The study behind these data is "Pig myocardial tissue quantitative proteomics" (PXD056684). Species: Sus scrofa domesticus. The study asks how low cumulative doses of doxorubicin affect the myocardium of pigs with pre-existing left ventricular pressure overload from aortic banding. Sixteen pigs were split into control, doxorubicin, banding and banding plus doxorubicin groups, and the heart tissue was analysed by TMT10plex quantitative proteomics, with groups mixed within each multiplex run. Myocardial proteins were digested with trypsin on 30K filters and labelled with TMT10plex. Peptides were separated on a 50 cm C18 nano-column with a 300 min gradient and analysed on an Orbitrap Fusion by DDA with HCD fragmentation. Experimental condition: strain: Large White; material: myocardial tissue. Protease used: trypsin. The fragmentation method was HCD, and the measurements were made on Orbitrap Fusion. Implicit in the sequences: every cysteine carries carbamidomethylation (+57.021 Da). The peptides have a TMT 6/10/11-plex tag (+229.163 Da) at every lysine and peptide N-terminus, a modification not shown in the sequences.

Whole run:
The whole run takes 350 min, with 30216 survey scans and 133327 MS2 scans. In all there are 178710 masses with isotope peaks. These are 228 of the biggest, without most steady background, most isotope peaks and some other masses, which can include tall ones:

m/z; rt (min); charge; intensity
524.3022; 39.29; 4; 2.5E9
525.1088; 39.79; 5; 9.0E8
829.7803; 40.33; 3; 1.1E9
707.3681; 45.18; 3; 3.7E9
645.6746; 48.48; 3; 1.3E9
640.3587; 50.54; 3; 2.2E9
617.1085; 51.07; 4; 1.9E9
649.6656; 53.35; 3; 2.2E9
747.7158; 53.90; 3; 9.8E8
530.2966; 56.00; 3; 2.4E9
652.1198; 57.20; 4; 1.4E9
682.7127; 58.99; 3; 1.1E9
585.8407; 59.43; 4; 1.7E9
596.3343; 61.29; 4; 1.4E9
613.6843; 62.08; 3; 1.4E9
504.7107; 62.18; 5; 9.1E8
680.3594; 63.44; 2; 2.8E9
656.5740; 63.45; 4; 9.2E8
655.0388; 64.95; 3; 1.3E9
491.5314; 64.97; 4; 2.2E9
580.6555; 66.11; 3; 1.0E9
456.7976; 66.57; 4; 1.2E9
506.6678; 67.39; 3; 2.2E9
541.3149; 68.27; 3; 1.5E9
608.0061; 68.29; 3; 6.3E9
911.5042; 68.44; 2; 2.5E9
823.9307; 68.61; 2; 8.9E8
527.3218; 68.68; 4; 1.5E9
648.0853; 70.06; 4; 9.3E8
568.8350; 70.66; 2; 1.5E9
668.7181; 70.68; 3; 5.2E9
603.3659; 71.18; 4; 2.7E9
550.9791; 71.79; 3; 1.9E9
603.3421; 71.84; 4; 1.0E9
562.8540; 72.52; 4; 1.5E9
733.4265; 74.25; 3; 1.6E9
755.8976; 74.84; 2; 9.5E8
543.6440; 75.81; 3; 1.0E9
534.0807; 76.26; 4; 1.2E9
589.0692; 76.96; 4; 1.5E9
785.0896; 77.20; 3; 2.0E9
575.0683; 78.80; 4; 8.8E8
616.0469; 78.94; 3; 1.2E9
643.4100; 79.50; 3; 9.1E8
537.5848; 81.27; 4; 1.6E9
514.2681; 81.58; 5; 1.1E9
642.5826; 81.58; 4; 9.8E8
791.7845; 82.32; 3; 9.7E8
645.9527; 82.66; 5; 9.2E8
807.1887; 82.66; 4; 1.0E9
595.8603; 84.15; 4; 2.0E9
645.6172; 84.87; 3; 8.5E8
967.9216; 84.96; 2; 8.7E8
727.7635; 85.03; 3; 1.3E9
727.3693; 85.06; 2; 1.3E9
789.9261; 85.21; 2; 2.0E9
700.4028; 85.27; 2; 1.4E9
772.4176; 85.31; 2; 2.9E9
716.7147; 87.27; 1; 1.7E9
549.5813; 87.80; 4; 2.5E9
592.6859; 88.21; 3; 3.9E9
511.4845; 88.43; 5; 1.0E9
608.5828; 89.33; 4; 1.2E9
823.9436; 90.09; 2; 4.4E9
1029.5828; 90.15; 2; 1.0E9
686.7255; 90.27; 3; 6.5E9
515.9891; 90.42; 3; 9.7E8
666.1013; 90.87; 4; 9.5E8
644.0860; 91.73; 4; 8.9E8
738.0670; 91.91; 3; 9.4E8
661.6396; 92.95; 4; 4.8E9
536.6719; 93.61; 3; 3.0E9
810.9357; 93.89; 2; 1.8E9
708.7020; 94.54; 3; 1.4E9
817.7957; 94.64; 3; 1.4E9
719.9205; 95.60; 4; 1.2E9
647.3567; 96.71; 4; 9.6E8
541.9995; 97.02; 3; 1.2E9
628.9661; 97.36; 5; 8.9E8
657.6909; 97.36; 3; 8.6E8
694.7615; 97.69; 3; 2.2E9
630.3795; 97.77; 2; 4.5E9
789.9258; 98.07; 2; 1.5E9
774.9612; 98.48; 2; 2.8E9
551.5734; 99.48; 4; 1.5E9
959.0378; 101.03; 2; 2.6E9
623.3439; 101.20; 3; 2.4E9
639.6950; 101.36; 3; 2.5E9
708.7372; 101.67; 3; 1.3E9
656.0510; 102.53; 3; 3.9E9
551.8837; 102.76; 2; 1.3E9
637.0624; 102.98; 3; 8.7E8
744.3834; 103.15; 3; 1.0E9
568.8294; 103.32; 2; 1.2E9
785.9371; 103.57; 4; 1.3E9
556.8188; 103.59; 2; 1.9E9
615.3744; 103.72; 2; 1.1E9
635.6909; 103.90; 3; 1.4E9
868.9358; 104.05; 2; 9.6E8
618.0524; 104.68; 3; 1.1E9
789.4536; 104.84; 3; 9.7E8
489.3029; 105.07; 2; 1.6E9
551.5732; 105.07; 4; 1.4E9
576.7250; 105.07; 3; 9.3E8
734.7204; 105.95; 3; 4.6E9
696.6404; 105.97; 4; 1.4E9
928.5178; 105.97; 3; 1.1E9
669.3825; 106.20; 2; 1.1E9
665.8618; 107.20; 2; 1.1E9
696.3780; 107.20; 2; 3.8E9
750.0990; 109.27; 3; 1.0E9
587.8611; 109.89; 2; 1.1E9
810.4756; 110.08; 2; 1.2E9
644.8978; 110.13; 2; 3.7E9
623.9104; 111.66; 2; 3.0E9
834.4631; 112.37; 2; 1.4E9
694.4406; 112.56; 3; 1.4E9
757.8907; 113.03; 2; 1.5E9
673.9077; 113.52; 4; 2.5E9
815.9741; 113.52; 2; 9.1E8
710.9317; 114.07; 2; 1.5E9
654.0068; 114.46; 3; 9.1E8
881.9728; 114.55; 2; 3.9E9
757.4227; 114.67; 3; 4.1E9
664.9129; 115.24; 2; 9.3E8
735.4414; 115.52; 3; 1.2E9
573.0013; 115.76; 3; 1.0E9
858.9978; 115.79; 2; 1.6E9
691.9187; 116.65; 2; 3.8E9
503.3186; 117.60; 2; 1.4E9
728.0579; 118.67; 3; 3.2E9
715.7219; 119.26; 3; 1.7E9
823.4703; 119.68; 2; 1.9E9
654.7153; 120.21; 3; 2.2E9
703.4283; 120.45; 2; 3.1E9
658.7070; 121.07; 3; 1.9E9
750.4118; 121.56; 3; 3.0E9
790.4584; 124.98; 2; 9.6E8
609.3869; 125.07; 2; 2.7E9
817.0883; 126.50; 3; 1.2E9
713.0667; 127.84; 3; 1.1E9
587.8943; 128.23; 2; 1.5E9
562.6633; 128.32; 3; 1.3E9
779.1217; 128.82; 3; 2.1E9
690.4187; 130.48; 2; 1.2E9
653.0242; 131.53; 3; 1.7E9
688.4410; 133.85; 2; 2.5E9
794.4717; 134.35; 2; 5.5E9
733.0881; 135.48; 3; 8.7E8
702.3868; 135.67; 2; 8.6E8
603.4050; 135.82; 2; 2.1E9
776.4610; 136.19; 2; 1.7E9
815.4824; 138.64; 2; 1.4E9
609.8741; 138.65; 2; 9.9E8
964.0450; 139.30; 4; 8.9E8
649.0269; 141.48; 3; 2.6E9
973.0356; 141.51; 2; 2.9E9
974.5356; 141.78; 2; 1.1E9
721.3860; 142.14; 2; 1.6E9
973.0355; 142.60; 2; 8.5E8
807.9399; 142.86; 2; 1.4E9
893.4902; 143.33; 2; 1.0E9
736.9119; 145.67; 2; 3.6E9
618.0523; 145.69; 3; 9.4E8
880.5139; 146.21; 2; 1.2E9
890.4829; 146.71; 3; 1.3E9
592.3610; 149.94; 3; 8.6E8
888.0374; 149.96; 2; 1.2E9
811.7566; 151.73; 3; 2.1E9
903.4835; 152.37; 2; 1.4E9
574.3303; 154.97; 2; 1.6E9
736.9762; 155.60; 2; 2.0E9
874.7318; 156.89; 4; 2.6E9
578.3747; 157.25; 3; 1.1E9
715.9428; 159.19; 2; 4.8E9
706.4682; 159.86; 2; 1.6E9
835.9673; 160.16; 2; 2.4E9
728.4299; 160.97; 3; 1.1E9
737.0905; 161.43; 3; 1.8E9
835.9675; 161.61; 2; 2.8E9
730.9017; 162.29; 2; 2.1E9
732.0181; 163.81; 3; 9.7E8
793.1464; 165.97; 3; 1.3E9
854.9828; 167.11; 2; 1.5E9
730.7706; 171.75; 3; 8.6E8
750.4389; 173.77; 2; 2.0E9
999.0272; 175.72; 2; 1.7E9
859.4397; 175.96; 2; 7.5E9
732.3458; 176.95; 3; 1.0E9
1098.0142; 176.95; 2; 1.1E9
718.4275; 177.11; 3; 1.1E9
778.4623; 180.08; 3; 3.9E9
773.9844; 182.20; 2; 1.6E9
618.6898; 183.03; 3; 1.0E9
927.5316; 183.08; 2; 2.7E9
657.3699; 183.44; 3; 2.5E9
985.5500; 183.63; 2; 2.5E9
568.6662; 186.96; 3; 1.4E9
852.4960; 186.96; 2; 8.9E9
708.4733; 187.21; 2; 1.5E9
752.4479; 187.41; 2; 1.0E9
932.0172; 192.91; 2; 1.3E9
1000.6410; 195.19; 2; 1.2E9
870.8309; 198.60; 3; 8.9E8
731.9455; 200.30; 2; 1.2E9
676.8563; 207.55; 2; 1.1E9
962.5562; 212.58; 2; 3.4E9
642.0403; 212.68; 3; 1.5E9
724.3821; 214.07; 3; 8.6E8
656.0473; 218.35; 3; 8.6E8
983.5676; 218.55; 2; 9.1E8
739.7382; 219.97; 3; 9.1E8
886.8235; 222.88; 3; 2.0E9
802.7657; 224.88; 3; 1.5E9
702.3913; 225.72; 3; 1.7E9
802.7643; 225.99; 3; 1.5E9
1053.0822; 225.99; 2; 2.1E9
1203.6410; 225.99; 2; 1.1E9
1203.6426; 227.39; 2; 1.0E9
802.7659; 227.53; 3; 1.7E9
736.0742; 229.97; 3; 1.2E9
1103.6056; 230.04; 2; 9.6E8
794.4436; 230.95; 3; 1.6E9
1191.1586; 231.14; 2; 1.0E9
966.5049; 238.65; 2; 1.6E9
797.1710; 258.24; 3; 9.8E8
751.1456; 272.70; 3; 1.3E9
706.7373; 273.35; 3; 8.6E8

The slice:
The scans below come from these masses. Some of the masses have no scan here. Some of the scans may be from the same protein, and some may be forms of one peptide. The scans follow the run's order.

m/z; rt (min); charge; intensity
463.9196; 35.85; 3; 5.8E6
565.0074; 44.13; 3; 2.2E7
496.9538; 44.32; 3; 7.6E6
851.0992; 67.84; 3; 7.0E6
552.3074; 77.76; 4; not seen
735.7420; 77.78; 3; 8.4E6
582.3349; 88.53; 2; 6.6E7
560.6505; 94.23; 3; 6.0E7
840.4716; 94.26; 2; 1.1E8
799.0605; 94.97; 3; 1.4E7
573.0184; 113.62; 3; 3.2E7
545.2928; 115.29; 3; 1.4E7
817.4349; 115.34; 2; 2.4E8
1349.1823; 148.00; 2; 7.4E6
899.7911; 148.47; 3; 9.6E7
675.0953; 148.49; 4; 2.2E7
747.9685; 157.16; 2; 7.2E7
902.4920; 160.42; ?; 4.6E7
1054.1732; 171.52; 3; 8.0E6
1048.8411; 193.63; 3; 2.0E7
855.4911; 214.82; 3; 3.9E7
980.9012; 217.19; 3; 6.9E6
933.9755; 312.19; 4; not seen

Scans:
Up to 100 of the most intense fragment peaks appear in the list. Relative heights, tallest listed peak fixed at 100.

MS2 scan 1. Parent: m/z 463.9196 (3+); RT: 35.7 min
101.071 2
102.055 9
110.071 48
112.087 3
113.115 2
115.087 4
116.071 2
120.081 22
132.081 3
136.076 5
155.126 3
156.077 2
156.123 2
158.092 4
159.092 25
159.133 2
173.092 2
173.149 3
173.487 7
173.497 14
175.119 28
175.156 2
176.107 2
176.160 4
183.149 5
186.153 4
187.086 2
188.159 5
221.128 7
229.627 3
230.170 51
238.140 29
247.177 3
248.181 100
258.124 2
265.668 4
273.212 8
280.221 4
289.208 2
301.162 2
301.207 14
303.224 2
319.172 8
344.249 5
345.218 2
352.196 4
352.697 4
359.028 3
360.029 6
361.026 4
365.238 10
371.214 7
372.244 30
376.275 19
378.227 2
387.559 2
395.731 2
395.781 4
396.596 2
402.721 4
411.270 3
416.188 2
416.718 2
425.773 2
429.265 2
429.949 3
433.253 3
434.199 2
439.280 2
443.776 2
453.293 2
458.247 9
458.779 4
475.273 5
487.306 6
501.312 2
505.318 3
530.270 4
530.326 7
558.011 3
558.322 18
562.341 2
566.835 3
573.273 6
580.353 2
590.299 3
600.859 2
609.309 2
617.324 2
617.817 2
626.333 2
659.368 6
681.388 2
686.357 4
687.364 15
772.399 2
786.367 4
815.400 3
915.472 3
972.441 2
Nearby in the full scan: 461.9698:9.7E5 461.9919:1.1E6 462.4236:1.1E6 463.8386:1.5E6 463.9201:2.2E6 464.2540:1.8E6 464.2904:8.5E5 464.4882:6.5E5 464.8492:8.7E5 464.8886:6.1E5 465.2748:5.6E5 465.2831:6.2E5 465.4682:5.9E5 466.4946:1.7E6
Best hit: AAWEIDSGRR - high
Ion assignments: 230.170 (cleaved tag), 372.244 (b2), 238.140 (y4 2+), 175.119 (y1), 159.092 (imm W), 558.322 (b3), 687.364 (b4), 301.207 (b1), 102.055 (imm E), 458.247 (precursor-NH3 3+), 273.212 (a1), 530.326 (a3), 371.214 (y3-NH3), 573.273 (y5-NH3), 659.368 (a4), 344.249 (a2), 475.273 (y4), 686.357 (y6-NH3), 352.196 (y6 2+), 158.092 (y1-NH3), 112.087 (imm R-NH3), 815.400 (y7-NH3), 590.299 (y5), 915.472 (b6), 229.627 (y4-NH3 2+), 301.162 (int SGR), 416.718 (y7 2+), 416.188 (int DSGR)

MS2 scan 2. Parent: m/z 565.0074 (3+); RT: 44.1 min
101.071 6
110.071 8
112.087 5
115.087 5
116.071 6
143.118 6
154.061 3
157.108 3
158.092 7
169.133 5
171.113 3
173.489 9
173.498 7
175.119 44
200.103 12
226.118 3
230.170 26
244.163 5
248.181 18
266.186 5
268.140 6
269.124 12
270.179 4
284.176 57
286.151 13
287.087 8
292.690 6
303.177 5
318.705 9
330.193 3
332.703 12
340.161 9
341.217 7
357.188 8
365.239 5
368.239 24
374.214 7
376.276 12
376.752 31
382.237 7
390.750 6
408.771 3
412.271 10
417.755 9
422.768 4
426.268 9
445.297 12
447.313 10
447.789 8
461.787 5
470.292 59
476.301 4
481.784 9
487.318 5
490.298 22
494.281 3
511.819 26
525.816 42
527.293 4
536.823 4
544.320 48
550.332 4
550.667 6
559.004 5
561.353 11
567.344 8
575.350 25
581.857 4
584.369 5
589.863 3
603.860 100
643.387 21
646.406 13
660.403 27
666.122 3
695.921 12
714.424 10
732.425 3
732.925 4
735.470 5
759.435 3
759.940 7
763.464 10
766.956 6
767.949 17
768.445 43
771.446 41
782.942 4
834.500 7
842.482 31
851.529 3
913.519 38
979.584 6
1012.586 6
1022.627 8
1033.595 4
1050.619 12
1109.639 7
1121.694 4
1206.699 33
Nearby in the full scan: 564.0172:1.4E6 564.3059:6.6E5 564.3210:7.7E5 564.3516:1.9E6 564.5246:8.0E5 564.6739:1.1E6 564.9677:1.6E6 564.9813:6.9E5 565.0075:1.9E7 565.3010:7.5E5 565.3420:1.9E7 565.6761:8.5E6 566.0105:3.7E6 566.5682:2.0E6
Best hit: TRPPVAAGAVGLAQR - high
Ion assignments: 603.860 (b11 2+), 470.292 (b2-NH3), 284.176 (b3-NH3 2+), 544.320 (y5), 175.119 (y1), 525.816 (b9 2+), 771.446 (y8), 913.519 (y10), 842.482 (y9), 660.403 (b12 2+), 230.170 (cleaved tag), 575.350 (b10 2+), 490.298 (b8 2+), 643.387 (y6), 286.151 (y2-NH3), 1050.619 (b9), 200.103 (int AQ), 332.703 (b4-NH3 2+), 695.921 (b13 2+), 714.424 (y7), 763.464 (b5-NH3), 426.268 (b6 2+), 481.784 (b8-NH3 2+), 417.755 (b6-NH3 2+), 567.344 (b3-NH3), 1022.627 (a9), 357.188 (y3-NH3), 158.092 (y1-NH3), 341.217 (b4 2+), 1109.639 (y12), 374.214 (y3), 834.500 (b6-NH3), 382.237 (b5-NH3 2+), 390.750 (b5 2+), 292.690 (b3 2+), 979.584 (b8), 143.118 (int VA-CO), 1012.586 (y11), 101.071 (imm Q), 559.004 (precursor-H2O 3+), 244.163 (b2 2+), 584.369 (b3), 487.318 (b2), 461.787 (b7 2+), 112.087 (imm R-NH3), 303.177 (y2), 1033.595 (b9-NH3), 270.179 (int VGL), 527.293 (y5-NH3), 157.108 (y1-H2O), 171.113 (int VA), 851.529 (b6)

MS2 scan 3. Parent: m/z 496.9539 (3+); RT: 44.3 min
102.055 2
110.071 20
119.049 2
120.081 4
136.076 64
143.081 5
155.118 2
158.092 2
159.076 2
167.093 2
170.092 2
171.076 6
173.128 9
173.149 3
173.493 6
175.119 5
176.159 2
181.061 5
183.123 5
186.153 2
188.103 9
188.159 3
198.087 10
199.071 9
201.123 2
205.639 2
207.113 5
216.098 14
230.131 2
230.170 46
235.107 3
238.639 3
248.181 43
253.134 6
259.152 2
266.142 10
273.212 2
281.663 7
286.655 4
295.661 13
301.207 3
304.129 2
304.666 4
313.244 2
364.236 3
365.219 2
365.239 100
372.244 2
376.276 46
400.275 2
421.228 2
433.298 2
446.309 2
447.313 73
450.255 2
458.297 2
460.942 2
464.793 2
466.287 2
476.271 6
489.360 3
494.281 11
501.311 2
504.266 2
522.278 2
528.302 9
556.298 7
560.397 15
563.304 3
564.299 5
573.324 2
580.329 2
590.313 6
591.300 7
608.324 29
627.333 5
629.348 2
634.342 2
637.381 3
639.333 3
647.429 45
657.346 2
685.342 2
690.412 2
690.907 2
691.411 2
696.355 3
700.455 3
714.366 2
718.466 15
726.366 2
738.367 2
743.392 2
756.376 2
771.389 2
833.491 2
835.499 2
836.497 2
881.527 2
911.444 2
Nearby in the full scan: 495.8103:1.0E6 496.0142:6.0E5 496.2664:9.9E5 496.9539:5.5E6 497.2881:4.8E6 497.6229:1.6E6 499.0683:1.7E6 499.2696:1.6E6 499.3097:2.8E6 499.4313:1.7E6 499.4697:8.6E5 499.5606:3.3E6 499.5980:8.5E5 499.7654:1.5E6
Best hit: NTYYASIAK - high
Ion assignments: 447.313 (y2), 136.076 (imm Y), 230.170 (cleaved tag), 376.276 (y1), 647.429 (y4), 608.324 (b3), 718.466 (y5), 560.397 (y3), 591.300 (b3-NH3), 590.313 (b3-H2O), 700.455 (y5-H2O), 881.527 (y6), 580.329 (a3), 771.389 (b4), 573.324 (y8 2+), 911.444 (b6-H2O), 743.392 (a4)

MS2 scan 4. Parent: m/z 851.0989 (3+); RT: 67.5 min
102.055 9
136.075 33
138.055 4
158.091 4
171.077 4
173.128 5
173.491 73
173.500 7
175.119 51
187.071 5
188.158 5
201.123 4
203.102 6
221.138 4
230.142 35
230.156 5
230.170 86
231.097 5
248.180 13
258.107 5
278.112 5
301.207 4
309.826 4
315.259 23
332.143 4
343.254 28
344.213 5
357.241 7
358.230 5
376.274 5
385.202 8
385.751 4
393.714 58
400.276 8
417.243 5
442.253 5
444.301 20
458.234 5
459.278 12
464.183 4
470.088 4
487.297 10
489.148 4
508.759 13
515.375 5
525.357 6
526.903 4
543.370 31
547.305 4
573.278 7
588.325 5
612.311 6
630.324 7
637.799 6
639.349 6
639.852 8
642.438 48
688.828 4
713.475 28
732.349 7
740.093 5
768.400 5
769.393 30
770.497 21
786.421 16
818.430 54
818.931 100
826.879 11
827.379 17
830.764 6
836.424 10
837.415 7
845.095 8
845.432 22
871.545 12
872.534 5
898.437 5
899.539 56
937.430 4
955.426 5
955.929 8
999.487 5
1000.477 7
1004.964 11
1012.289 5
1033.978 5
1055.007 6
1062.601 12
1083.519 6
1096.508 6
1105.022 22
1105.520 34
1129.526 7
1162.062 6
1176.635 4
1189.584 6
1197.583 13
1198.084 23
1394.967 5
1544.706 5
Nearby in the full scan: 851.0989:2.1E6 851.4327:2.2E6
Best hit: ITVVAGEYNTEETEPTEQRR - high
Ion assignments: 230.170 (cleaved tag), 393.714 (y6 2+), 899.539 (b7), 175.119 (y1), 642.438 (b4), 230.142 (y3 2+), 1105.520 (y19 2+ 13C), 136.075 (imm Y), 543.370 (b3), 769.393 (y6-NH3), 713.475 (b5), 343.254 (b1), 315.259 (a1), 1105.022 (y19 2+), 845.432 (precursor-H2O 3+ 13C), 770.497 (b6), 444.301 (b2), 827.379 (y13 2+ 13C), 786.421 (y6), 508.759 (y8 2+), 1062.601 (b8), 871.545 (a7), 459.278 (y3), 826.879 (y13 2+), 1004.964 (y17 2+), 102.055 (imm E), 845.095 (precursor-H2O 3+), 955.929 (y16 2+ 13C), 385.202 (y6-NH3 2+), 573.278 (y9 2+), 525.357 (b3-H2O), 1096.508 (y19-NH3 2+), 637.799 (y10 2+), 203.102 (int TE-CO), 612.311 (int PTEQR), 898.437 (y7-NH3), 173.128 (int TV-CO), 187.071 (int GE), 458.234 (y7 2+), 515.375 (a3), 231.097 (int TE), 999.487 (y8-NH3), 278.112 (int YN), 258.107 (int EQ), 442.253 (y3-NH3), 955.426 (y16 2+), 588.325 (y4), 1176.635 (b9), 158.091 (y1-NH3), 201.123 (int TV)

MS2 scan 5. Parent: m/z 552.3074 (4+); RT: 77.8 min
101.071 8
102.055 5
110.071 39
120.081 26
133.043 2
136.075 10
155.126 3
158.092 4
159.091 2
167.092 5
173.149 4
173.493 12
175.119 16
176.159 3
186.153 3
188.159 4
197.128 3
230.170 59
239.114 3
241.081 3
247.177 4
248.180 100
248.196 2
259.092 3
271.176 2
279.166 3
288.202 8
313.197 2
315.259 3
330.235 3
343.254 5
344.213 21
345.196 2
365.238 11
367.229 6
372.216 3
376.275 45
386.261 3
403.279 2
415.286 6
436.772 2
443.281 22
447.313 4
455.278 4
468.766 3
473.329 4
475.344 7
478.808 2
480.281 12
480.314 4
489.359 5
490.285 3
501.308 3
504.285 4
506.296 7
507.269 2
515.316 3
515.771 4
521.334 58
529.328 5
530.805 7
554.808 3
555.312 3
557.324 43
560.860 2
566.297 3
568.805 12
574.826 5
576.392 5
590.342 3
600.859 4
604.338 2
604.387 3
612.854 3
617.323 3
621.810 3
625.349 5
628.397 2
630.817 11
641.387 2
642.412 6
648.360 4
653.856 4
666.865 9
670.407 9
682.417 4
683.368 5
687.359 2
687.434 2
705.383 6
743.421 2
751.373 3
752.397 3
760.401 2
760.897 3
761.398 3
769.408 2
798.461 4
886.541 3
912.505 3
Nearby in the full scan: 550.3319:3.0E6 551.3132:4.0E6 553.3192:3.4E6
Best hit: RLEDASETELQQSIK with an M+1 precursor - medium
Ion assignments: 230.170 (cleaved tag), 376.275 (y1), 344.213 (y4-NH3 2+), 630.817 (b9 2+), 101.071 (imm Q), 102.055 (imm E), 576.392 (y3), 489.359 (y2), 515.771 (b7 2+), 621.810 (b9-H2O 2+), 566.297 (b8 2+), 372.216 (b4 2+), 628.397 (b3), 687.359 (b10 2+), 743.421 (b4)

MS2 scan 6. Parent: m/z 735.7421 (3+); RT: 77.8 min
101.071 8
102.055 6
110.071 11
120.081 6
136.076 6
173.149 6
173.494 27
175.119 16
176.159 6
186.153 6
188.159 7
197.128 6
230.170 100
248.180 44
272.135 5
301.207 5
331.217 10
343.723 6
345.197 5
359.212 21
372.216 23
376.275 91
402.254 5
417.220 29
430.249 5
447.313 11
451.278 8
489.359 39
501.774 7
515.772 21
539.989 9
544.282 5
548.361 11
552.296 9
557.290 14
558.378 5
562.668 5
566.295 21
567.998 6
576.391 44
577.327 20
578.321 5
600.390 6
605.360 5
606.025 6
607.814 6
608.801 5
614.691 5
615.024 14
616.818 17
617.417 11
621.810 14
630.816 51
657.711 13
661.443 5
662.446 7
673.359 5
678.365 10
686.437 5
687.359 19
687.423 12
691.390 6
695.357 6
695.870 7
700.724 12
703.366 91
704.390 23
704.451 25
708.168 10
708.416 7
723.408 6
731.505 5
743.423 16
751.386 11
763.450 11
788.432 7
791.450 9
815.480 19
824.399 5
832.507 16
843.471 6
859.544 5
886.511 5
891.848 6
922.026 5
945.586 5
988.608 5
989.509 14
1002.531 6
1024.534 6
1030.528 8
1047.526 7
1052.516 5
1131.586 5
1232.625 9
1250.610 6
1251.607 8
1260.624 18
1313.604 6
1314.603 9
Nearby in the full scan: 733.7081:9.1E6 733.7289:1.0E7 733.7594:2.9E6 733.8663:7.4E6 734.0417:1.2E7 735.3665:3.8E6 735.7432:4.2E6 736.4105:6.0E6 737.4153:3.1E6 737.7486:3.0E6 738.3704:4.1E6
Best hit: RLEDASETELQQSIK - high
Ion assignments: 230.170 (cleaved tag), 376.275 (y1), 630.816 (b9 2+), 576.391 (y3), 489.359 (y2), 704.451 (y4), 372.216 (b4 2+), 566.295 (b8 2+), 515.772 (b7 2+), 815.480 (y5-NH3), 687.359 (b10 2+), 1260.624 (b9), 743.423 (b4), 832.507 (y5), 621.810 (b9-H2O 2+), 557.290 (b8-H2O 2+), 687.423 (y4-NH3), 751.386 (b11 2+), 1232.625 (a9), 101.071 (imm Q), 1030.528 (b7), 343.723 (y4-H2O 2+), 102.055 (imm E), 945.586 (y6), 686.437 (y4-H2O), 558.378 (y3-H2O), 1131.586 (b8)

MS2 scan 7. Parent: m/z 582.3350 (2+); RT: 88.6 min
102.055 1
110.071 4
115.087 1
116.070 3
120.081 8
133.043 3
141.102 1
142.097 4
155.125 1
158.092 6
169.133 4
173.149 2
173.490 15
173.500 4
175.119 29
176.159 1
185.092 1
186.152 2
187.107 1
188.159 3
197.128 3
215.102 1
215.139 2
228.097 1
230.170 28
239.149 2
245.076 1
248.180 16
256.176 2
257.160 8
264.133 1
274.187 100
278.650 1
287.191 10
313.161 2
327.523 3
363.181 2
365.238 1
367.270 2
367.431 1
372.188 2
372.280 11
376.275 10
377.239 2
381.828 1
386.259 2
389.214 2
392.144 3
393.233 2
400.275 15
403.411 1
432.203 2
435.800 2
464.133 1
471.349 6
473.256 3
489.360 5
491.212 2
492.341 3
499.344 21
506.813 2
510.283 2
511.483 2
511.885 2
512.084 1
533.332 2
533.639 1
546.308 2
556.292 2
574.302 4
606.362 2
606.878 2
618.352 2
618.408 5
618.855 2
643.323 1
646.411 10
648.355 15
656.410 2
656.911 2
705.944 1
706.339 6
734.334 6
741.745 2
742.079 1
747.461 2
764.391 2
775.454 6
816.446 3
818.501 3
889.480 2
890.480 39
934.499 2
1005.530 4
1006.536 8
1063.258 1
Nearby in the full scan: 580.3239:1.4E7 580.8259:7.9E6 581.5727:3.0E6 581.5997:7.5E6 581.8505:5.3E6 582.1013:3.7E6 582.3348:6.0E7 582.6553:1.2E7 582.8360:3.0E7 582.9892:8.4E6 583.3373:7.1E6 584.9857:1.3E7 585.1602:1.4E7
Best hit: GIVFEDVR - high
Ion assignments: 274.187 (y2), 890.480 (b6), 175.119 (y1), 230.170 (cleaved tag), 499.344 (b3), 400.275 (b2), 372.280 (a2), 646.411 (b4), 287.191 (b1), 120.081 (imm F), 257.160 (y2-NH3), 775.454 (b5), 158.092 (y1-NH3), 471.349 (a3), 392.144 (int FED), 747.461 (a5), 764.391 (y6), 389.214 (y3), 491.212 (int VFED), 372.188 (y3-NH3), 256.176 (y2-H2O), 215.102 (int DV), 187.107 (int DV-CO), 102.055 (imm E), 245.076 (int ED)

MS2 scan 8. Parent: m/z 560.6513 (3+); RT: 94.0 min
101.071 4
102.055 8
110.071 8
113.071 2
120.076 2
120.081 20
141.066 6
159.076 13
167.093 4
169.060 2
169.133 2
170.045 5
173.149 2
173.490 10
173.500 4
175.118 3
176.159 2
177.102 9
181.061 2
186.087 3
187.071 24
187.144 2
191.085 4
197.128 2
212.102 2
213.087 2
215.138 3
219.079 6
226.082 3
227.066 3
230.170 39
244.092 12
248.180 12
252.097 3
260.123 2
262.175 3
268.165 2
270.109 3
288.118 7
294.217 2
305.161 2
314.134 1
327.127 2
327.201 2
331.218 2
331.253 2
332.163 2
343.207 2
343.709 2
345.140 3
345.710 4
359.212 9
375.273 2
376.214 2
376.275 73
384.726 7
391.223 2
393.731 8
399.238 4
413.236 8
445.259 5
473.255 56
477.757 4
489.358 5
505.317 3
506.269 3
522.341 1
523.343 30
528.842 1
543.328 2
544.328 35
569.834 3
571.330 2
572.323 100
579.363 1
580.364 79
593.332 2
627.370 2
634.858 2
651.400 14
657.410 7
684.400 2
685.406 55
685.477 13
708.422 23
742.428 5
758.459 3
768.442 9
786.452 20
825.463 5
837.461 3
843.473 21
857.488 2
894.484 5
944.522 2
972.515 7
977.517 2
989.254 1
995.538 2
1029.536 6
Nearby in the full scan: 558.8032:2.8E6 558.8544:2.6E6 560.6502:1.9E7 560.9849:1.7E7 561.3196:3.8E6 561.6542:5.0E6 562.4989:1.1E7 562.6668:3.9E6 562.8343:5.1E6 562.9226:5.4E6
Best hit: ENVLTGEGAGFK - high
Ion assignments: 572.323 (b3), 580.364 (y3), 376.275 (y1), 473.255 (b2), 685.406 (b4), 230.170 (cleaved tag), 544.328 (a3), 523.343 (y2), 187.071 (int GE), 708.422 (y5), 843.473 (b6), 786.452 (b5), 120.081 (imm F), 651.400 (y4), 159.076 (int TG), 244.092 (int GEG), 768.442 (b5-H2O), 359.212 (b1), 102.055 (imm E), 288.118 (int TGE), 972.515 (b7), 657.410 (a4), 141.066 (int TG-H2O), 1029.536 (b8), 894.484 (y7), 825.463 (b6-H2O), 445.259 (a2), 226.082 (int GEG-H2O), 837.461 (y6), 215.138 (int LT), 262.175 (y2 2+), 186.087 (int GAG), 345.140 (int TGEG), 758.459 (a5), 270.109 (int TGE-H2O), 331.218 (a1), 197.128 (int LT-H2O), 169.060 (int GE-H2O), 995.538 (y8), 187.144 (int LT-CO), 944.522 (a7), 327.201 (int NVL), 977.517 (y8-H2O)

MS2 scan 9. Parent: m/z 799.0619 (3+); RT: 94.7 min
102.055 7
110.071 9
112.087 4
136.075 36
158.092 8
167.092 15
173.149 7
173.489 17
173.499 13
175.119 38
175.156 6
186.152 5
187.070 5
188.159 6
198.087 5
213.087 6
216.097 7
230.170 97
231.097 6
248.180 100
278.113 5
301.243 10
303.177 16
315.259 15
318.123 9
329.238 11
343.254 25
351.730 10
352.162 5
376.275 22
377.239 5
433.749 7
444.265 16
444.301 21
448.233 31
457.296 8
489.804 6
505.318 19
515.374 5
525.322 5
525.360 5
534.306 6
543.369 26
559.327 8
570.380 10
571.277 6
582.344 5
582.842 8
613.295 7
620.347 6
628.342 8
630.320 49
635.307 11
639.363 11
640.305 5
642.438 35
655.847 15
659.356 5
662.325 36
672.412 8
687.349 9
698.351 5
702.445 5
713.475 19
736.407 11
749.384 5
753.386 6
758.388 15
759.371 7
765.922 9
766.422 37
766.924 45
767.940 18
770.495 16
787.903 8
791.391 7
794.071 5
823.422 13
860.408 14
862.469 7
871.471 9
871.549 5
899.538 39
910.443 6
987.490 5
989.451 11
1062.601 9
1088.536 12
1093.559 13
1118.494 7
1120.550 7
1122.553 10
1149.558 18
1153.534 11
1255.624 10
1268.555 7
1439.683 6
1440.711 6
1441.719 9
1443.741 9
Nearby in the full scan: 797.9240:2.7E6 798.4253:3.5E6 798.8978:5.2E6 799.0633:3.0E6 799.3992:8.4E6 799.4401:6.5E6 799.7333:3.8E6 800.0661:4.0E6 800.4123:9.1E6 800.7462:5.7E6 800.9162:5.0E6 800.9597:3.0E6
Compared with scan 4, the neutral mass is about 156.11 Da lighter. Shared peaks include that scan's b2, b3, b4, b5, b6, b7, b8 and y1. Moved by the same mass: scan 4's y6 to 630.320 (y5 here).
Best hit: ITVVAGEYNTEETEPTEQR - high
Ion assignments: 230.170 (cleaved tag), 630.320 (y5), 899.538 (b7), 175.119 (y1), 136.075 (imm Y), 642.438 (b4), 543.369 (b3), 343.254 (b1), 444.301 (b2), 713.475 (b5), 303.177 (y2), 770.495 (b6), 315.259 (a1), 860.408 (y7), 989.451 (y8), 1062.601 (b8), 158.092 (y1-NH3), 102.055 (imm E), 613.295 (y5-NH3), 1118.494 (y9), 871.549 (a7), 515.374 (a3), 525.360 (b3-H2O), 112.087 (imm R-NH3)

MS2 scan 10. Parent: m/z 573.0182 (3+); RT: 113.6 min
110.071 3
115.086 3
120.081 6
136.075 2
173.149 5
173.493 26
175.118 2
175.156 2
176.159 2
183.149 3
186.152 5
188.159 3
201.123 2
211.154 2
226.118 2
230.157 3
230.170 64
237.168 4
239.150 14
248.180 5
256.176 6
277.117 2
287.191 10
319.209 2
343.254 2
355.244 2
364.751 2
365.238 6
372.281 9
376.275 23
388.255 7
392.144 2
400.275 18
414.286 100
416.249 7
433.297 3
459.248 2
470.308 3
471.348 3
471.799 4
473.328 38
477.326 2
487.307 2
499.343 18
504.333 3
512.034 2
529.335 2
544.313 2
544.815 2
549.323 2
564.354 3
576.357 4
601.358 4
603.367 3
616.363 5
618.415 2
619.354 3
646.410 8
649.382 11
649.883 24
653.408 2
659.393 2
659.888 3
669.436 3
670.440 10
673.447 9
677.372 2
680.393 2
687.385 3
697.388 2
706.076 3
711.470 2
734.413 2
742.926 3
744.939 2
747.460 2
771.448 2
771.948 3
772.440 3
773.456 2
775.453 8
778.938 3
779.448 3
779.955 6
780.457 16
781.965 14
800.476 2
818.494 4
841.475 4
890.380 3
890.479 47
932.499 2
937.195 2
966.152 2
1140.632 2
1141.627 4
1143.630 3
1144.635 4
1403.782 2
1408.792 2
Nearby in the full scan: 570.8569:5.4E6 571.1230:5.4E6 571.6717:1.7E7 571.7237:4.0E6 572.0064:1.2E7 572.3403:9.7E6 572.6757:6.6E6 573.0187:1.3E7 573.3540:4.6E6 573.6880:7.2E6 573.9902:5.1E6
Compared with scan 7, the neutral mass is about 553.38 Da heavier. Recurring here: scan 7's b1, b2, b3, b4, b5 and b6.
Best hit: GIVFEDVRVPK - high
Ion assignments: 414.286 (y5 2+), 230.170 (cleaved tag), 890.479 (b6), 473.328 (y2), 376.275 (y1), 499.343 (b3), 400.275 (b2), 287.191 (b1), 372.281 (a2), 646.410 (b4), 775.453 (b5), 120.081 (imm F), 256.176 (int VR), 471.799 (y6 2+), 237.168 (y2 2+), 471.348 (a3), 711.470 (y4-NH3), 364.751 (y4 2+), 659.393 (y9 2+), 277.117 (int FE), 618.415 (a4), 747.460 (a5), 355.244 (int VRV), 392.144 (int FED)

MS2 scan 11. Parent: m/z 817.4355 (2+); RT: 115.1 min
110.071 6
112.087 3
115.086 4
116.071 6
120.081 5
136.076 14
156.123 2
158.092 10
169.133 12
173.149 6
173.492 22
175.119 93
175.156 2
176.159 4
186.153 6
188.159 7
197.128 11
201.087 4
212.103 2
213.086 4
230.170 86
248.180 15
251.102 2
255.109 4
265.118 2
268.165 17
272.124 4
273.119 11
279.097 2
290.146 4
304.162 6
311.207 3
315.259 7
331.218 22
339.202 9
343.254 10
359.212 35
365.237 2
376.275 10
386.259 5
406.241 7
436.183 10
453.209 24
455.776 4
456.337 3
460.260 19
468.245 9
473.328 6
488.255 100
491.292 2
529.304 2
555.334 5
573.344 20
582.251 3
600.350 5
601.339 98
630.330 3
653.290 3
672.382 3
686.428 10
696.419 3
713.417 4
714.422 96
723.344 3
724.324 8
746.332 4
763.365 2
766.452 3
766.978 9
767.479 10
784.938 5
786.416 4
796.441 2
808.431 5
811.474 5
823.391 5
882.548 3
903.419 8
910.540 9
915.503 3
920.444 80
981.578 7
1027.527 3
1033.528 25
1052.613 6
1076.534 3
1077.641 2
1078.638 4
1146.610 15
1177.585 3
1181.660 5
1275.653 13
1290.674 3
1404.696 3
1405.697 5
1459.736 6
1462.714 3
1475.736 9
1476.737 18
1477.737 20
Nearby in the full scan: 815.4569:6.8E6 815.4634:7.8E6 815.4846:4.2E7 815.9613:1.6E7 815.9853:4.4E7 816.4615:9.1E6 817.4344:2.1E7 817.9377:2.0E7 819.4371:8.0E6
Best hit: EEIIPVAAEYDR - high
Ion assignments: 488.255 (b2), 601.339 (b3), 714.422 (b4), 175.119 (y1), 230.170 (cleaved tag), 920.444 (y8), 359.212 (b1), 1033.528 (y9), 453.209 (y3), 331.218 (a1), 573.344 (a3), 460.260 (a2), 268.165 (int PVA), 1146.610 (y10), 136.076 (imm Y), 1275.653 (y11), 169.133 (int PV-CO), 273.119 (y2-NH3), 197.128 (int PV), 436.183 (y3-NH3), 158.092 (y1-NH3), 686.428 (a4), 910.540 (b6), 339.202 (int PVAA), 468.245 (int PVAAE), 724.324 (y6), 903.419 (y8-NH3), 981.578 (b7), 1459.736 (b11), 1052.613 (b8), 1181.660 (b9), 808.431 (precursor-H2O 2+), 811.474 (b5), 823.391 (y7), 272.124 (int AAE), 290.146 (y2), 201.087 (int AE), 653.290 (y5), 112.087 (imm R-NH3), 582.251 (y4), 882.548 (a6), 279.097 (int YD), 251.102 (int YD-CO)

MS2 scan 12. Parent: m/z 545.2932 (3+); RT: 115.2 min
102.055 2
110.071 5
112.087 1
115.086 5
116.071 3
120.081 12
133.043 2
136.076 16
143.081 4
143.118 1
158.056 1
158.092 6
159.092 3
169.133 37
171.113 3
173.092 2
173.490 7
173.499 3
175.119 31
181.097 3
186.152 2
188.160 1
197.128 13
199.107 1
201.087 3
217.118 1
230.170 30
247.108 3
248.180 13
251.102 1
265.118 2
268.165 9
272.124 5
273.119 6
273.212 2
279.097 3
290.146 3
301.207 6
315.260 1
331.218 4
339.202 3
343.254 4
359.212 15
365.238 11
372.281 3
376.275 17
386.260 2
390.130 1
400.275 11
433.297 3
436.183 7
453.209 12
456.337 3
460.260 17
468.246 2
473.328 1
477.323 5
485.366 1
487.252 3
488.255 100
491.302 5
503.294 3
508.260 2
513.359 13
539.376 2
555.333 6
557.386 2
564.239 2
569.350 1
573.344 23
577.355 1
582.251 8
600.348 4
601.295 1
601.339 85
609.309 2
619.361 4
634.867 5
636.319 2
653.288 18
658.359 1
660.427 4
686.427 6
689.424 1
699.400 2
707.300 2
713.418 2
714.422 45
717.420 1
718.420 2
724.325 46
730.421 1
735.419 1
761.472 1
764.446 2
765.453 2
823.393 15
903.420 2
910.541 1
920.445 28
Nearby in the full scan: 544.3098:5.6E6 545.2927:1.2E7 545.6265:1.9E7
Same neutral mass as scan 11, at another charge and at about the same time. The peaks in common include that scan's y1, y2, y3, y4, y5, y6, y7 and y8.
Best hit: EEIIPVAAEYDR - high
Ion assignments: 488.255 (b2), 601.339 (b3), 724.325 (y6), 714.422 (b4), 169.133 (int PV-CO), 175.119 (y1), 230.170 (cleaved tag), 920.445 (y8), 573.344 (a3), 653.288 (y5), 460.260 (a2), 136.076 (imm Y), 823.393 (y7), 359.212 (b1), 197.128 (int PV), 453.209 (y3), 268.165 (int PVA), 582.251 (y4), 436.183 (y3-NH3), 273.119 (y2-NH3), 158.092 (y1-NH3), 686.427 (a4), 115.086 (int AA-CO), 272.124 (int AAE), 331.218 (a1), 143.081 (int AA), 171.113 (int VA), 339.202 (int PVAA), 201.087 (int AE), 279.097 (int YD), 290.146 (y2), 508.260 (y9-H2O 2+), 564.239 (y4-H2O), 102.055 (imm E), 173.092 (int AE-CO), 707.300 (y6-NH3), 903.420 (y8-NH3), 468.246 (int PVAAE), 910.541 (b6), 112.087 (imm R-NH3), 251.102 (int YD-CO), 143.118 (int VA-CO)

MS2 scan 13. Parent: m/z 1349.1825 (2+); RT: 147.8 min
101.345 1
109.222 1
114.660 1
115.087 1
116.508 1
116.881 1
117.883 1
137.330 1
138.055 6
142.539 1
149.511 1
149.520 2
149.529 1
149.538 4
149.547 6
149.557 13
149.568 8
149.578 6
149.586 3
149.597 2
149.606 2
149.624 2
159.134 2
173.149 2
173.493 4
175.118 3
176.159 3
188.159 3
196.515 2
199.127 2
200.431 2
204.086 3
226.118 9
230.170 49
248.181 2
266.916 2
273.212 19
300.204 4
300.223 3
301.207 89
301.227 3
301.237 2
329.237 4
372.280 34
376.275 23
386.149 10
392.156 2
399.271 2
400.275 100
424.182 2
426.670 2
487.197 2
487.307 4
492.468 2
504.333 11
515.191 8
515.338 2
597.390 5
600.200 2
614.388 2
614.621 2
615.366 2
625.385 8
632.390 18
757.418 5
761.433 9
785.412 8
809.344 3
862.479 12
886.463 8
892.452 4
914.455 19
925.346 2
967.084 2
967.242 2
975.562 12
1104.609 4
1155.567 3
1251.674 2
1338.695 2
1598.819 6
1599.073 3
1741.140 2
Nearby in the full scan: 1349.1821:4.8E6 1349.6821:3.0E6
Best hit: AVPQCEPGSGFSFELTEQQK - high
Ion assignments: 400.275 (b2), 301.207 (b1), 230.170 (cleaved tag), 372.280 (a2), 376.275 (y1), 273.212 (a1), 914.455 (b6), 632.390 (y3), 862.479 (y5), 975.562 (y6), 504.333 (y2), 386.149 (int PQC), 226.118 (int PQ), 761.433 (y4), 515.191 (int PQCE), 886.463 (a6), 625.385 (b4), 785.412 (b5), 757.418 (a5), 597.390 (a4), 892.452 (y14 2+), 1104.609 (y7), 487.307 (y2-NH3), 1155.567 (b9), 1251.674 (y8), 1338.695 (y9), 615.366 (y3-NH3)

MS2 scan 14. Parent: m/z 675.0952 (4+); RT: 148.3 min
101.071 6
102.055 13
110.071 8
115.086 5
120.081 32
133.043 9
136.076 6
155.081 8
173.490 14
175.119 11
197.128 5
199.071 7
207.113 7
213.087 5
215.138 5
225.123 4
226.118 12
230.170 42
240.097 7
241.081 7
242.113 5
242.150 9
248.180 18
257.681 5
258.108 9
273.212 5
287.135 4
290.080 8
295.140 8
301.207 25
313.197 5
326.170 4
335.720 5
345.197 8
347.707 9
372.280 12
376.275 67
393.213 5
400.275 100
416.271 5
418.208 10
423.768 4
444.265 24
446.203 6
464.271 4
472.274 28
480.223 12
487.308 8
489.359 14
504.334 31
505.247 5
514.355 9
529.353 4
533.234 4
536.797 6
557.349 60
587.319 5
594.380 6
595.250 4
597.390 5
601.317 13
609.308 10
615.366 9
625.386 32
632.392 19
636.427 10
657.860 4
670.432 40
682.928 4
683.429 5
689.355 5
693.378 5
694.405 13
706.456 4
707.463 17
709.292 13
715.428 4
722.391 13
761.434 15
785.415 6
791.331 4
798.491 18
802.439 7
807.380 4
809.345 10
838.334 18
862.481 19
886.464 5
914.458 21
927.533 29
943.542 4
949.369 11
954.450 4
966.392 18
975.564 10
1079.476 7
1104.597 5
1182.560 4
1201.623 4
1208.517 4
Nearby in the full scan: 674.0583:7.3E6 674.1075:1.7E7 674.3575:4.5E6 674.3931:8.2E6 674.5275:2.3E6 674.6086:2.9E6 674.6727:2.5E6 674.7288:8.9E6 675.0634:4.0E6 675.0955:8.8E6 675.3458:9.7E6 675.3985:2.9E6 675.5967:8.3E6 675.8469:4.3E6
Same neutral mass as scan 13, at another charge and at about the same time. The peaks in common include that scan's b5, b6, y1, y2, y3, y4, y5 and y6.
Best hit: AVPQCEPGSGFSFELTEQQK - high
Ion assignments: 400.275 (b2), 376.275 (y1), 230.170 (cleaved tag), 625.386 (b4), 120.081 (imm F), 504.334 (y2), 301.207 (b1), 914.458 (b6), 632.392 (y3), 862.481 (y5), 761.434 (y4), 102.055 (imm E), 372.280 (a2), 975.564 (y6), 615.366 (y3-NH3), 133.043 (imm C(cam)), 487.308 (y2-NH3), 101.071 (imm Q), 785.415 (b5), 446.203 (int PGSGF), 597.390 (a4), 886.464 (a6), 242.113 (int PGS), 273.212 (a1), 533.234 (int PGSGFS)

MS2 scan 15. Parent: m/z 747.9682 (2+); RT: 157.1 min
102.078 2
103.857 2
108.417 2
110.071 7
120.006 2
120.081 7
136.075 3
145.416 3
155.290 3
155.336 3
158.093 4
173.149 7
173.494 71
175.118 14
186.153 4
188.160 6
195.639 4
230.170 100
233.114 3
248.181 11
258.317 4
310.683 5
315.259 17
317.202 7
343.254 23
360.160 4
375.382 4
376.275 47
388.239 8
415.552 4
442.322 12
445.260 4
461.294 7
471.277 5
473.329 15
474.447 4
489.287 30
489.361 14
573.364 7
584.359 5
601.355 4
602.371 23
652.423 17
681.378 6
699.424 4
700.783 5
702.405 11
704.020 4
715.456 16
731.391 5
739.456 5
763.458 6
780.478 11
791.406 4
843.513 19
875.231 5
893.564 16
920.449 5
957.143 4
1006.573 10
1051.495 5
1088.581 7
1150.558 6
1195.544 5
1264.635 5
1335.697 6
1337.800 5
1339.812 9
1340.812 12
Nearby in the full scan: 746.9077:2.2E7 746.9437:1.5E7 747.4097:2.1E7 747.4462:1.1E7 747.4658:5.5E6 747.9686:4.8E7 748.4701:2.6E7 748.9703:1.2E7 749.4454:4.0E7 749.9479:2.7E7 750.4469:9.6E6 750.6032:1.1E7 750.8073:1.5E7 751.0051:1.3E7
Best hit: SATILQYLK - high
Ion assignments: 230.170 (cleaved tag), 376.275 (y1), 489.287 (b3), 602.371 (b4), 843.513 (b6), 652.423 (y3), 893.564 (y5), 715.456 (b5), 489.361 (y2), 780.478 (y4), 1006.573 (b7), 388.239 (b2), 317.202 (b1), 461.294 (a3), 763.458 (y4-NH3), 739.456 (precursor-NH3 2+), 471.277 (b3-H2O), 584.359 (b4-H2O), 136.075 (imm Y)
Further peaks fit a co-eluting peptide: LVMELSGEMVR (2+), giving 175.118 (y1), 442.322 (b2), 573.364 (b3), 702.405 (b4), 791.406 (y7), 920.449 (y8), 1051.495 (y9), 1088.581 (b8), 1150.558 (y10)

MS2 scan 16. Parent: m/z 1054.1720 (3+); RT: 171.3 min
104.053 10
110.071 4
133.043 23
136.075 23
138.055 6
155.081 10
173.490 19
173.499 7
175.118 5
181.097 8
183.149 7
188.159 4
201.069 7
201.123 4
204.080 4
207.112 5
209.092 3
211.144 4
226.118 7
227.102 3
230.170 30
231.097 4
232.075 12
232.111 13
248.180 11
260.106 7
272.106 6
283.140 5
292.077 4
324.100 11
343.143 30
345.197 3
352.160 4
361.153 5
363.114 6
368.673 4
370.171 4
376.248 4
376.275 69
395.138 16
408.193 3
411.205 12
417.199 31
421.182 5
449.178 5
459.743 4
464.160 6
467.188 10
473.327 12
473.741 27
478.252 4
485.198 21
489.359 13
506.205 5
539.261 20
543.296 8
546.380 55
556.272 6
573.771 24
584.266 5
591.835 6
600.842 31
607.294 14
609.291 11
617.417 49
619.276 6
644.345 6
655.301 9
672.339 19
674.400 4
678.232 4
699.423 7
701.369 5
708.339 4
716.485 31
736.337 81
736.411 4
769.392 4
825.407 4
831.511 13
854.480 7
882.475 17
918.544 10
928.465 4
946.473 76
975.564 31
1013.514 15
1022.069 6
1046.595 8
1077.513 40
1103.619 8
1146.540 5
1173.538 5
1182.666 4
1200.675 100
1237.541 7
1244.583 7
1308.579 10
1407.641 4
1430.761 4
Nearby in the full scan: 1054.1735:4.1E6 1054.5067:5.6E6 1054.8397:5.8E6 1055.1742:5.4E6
Best hit: M[+15.9949]TEEPLMCAYCVTEPGAGSDVAGIK - high
Ion assignments: 1200.675 (y11), 736.337 (b4), 946.473 (b6), 376.275 (y1), 546.380 (y3), 617.417 (y4), 1077.513 (b7), 975.564 (y8), 600.842 (y11 2+), 716.485 (y5), 230.170 (cleaved tag), 343.143 (int CVT-H2O), 133.043 (imm C(cam)), 136.075 (imm Y), 485.198 (int PGAGSD), 672.339 (b4-CH4SO), 882.475 (b6-CH4SO), 395.138 (int CAY), 1013.514 (b7-CH4SO), 607.294 (b3), 489.359 (y2), 232.111 (int CV-CO), 831.511 (y6), 232.075 (int CA), 324.100 (int YC), 1308.579 (b9), 104.053 (imm M), 155.081 (int PG), 918.544 (y7), 1046.595 (y9), 1103.619 (y10), 543.296 (b3-CH4SO), 226.118 (int PGA), 1244.583 (b9-CH4SO), 1237.541 (b8), 260.106 (int CV), 183.149 (int PL-CO), 363.114 (int MCA), 591.835 (y11-H2O 2+), 361.153 (int CVT), 283.140 (int PGAG), 1173.538 (b8-CH4SO), 204.080 (int CA-CO), 1182.666 (y11-H2O), 211.144 (int PL), 478.252 (b2), 370.171 (int PGAGS), 769.392 (b5-CH4SO), 292.077 (int MC), 1407.641 (b10-CH4SO), 1430.761 (y13), 231.097 (int TE), 201.123 (int VT), 928.465 (b6-H2O), 708.339 (a4), 209.092 (int EP-H2O), 227.102 (int EP)

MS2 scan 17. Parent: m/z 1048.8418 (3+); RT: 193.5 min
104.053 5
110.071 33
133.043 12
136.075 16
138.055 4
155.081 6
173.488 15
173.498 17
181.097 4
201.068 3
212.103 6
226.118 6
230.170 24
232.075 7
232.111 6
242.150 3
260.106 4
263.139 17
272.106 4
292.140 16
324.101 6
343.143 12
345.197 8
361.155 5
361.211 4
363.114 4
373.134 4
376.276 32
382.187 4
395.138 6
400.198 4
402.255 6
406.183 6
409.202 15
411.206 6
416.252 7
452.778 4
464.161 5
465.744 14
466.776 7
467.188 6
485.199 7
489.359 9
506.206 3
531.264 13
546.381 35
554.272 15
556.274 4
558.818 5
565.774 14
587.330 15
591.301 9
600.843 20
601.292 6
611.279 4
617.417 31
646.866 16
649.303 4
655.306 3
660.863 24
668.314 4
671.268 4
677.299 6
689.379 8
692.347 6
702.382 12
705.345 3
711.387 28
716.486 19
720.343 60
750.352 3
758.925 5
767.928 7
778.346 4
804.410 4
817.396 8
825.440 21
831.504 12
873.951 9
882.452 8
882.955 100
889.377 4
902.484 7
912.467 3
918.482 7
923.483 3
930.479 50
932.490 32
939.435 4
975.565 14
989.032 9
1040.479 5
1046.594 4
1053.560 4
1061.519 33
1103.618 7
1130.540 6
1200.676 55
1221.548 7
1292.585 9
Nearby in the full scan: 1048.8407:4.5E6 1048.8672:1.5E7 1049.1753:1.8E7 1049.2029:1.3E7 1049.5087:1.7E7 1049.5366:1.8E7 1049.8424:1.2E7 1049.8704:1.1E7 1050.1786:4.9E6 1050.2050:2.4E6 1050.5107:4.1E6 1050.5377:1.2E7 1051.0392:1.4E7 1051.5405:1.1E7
Against scan 16, the neutral mass is about 15.99 Da lighter. Shared peaks include scan 16's y3, y4, y5, y8, y9, y10, y11 and y11 2+. Shifted by that mass: that scan's b3 to 591.301, b4 to 720.343, b6 to 930.479, b7 to 1061.519, b8 to 1221.548.
Best hit: MTEEPLMCAYCVTEPGAGSDVAGIK - high
Ion assignments: 720.343 (b4), 1200.676 (y11), 930.479 (b6), 546.381 (y3), 1061.519 (b7), 376.276 (y1), 617.417 (y4), 230.170 (cleaved tag), 600.843 (y11 2+), 716.486 (y5), 136.075 (imm Y), 975.565 (y8), 133.043 (imm C(cam)), 343.143 (int CVT-H2O), 1292.585 (b9), 591.301 (b3), 489.359 (y2), 817.396 (b5), 485.199 (int PGAGSD), 902.484 (a6), 1221.548 (b8), 1103.618 (y10), 226.118 (int PGA), 692.347 (a4), 395.138 (int CAY), 104.053 (imm M), 361.155 (int CVT), 361.211 (b1), 363.114 (int MCA), 1046.594 (y9), 912.467 (b6-H2O), 242.150 (int AGI)

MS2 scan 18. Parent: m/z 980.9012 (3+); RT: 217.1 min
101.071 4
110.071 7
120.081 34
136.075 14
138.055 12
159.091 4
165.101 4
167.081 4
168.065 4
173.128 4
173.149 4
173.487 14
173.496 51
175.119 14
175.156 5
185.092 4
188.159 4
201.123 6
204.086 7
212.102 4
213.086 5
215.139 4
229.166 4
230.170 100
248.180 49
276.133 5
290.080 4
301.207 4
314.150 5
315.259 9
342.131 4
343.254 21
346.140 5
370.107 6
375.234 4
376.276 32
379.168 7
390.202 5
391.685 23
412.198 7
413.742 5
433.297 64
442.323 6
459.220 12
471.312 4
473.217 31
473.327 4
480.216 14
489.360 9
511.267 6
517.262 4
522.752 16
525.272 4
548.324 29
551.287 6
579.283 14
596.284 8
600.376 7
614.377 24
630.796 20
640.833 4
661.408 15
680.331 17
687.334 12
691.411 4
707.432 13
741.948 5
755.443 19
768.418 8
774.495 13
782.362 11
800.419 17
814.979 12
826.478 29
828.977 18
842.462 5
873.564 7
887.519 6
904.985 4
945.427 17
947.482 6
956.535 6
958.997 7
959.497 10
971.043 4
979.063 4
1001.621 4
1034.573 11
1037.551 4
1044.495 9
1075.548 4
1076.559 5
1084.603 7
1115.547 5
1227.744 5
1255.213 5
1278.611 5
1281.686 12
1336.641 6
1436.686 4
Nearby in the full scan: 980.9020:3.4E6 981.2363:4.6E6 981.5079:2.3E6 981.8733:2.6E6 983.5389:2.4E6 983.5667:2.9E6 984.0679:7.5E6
Best hit: IVGGENAKPGQFPWQVLLN[+0.9840]GK - high
Ion assignments: 230.170 (cleaved tag), 433.297 (y2), 120.081 (imm F), 376.276 (y1), 548.324 (y3), 614.377 (b8 2+), 343.254 (b1), 755.443 (b11 2+), 828.977 (b12 2+), 661.408 (y4), 774.495 (y5), 1034.573 (b15 2+), 315.259 (a1), 873.564 (y6), 412.198 (int PWQ), 511.267 (int PWQV), 442.323 (b2), 1227.744 (b8), 1001.621 (y7), 691.411 (b10 2+), 101.071 (imm Q), 159.091 (imm W)

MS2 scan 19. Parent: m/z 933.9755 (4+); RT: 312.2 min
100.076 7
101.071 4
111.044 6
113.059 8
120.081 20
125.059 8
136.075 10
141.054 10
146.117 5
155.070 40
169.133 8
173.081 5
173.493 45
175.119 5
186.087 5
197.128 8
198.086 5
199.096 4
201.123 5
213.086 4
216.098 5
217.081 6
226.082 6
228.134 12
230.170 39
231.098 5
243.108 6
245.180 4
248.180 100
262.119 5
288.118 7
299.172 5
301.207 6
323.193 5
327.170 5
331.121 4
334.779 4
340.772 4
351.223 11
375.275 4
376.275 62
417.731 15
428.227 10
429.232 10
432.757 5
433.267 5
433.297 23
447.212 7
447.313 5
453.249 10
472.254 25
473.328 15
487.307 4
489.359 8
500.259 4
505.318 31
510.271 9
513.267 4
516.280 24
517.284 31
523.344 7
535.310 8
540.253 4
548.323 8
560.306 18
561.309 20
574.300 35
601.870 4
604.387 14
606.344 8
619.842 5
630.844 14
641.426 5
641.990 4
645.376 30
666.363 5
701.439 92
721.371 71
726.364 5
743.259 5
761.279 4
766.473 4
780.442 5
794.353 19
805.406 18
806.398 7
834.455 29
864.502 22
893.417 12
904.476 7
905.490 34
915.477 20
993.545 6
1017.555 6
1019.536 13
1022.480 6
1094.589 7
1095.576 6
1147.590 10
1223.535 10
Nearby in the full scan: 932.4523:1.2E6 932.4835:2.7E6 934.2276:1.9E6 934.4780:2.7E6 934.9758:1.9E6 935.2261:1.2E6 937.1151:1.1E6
Best hit: AYAADIANQLATDAVQVFGGN[+0.9840]GFNTEYPVEK - medium / AYAADIANQLATDAVQVFGGNGFN[+0.9840]TEYPVEK - very low
Ion assignments (top candidate): 701.439 (y4), 721.371 (b5), 376.275 (y1), 230.170 (cleaved tag), 905.490 (b7), 505.318 (y2), 834.455 (b6), 864.502 (y5), 120.081 (imm F), 604.387 (y3), 1019.536 (b8), 351.223 (y4 2+), 1147.590 (b9), 136.075 (imm Y), 535.310 (b3), 606.344 (b4), 1094.589 (y7), 288.118 (int ATD), 993.545 (y6), 301.207 (b1), 299.172 (int IAN), 432.757 (y5 2+), 262.119 (int FGG), 101.071 (imm Q), 487.307 (y2-H2O)

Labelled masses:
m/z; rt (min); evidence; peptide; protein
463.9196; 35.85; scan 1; AAWEIDSGRR; ACADM
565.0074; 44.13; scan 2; TRPPVAAGAVGLAQR; ACADM
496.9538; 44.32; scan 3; NTYYASIAK; ACADM
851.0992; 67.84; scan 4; ITVVAGEYNTEETEPTEQRR; F9
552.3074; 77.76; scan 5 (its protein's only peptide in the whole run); RLEDASETELQQSIK with an M+1 precursor (uncertain); Small integral membrane protein 4 (A0A8D1KVF5), if the peptide is right (rests on one peptide)
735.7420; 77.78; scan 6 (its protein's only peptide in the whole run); RLEDASETELQQSIK; Small integral membrane protein 4 (A0A8D1KVF5) (rests on one peptide)
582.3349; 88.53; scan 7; GIVFEDVR; ACADM
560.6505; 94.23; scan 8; ENVLTGEGAGFK; ACADM
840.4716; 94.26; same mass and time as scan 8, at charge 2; ENVLTGEGAGFK; ACADM
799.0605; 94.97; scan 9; ITVVAGEYNTEETEPTEQR; F9
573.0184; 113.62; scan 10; GIVFEDVRVPK; ACADM
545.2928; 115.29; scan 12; EEIIPVAAEYDR; ACADM
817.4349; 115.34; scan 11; EEIIPVAAEYDR; ACADM
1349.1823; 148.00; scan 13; AVPQCEPGSGFSFELTEQQK; ACADM
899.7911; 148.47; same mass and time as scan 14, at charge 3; AVPQCEPGSGFSFELTEQQK; ACADM
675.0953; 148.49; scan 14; AVPQCEPGSGFSFELTEQQK; ACADM
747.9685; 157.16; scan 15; SATILQYLK; F9
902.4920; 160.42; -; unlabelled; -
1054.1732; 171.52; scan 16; M[+15.9949]TEEPLMCAYCVTEPGAGSDVAGIK; ACADM
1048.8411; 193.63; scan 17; MTEEPLMCAYCVTEPGAGSDVAGIK; ACADM
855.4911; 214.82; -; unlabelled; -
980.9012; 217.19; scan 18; IVGGENAKPGQFPWQVLLN[+0.9840]GK; F9
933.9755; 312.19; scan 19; AYAADIANQLATDAVQVFGGN[+0.9840]GFNTEYPVEK (uncertain); ACADM

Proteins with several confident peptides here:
- Scans 1, 2, 3, 7, 8, 10, 11, 12, 13, 14, 16, 17 and 19: 10 peptides of Medium-chain specific acyl-CoA dehydrogenase, mitochondrial (ACADM, P41367). These scans cover residues 27-46, 58-69, 149-173, 249-271, 280-294 and 340-389 of its 421 residues.
- Scans 4, 9, 15 and 18: 4 peptides of Coagulation factor IX (F9, P16293). These scans cover residues 183-203, 231-250 and 321-329 of its 409 residues.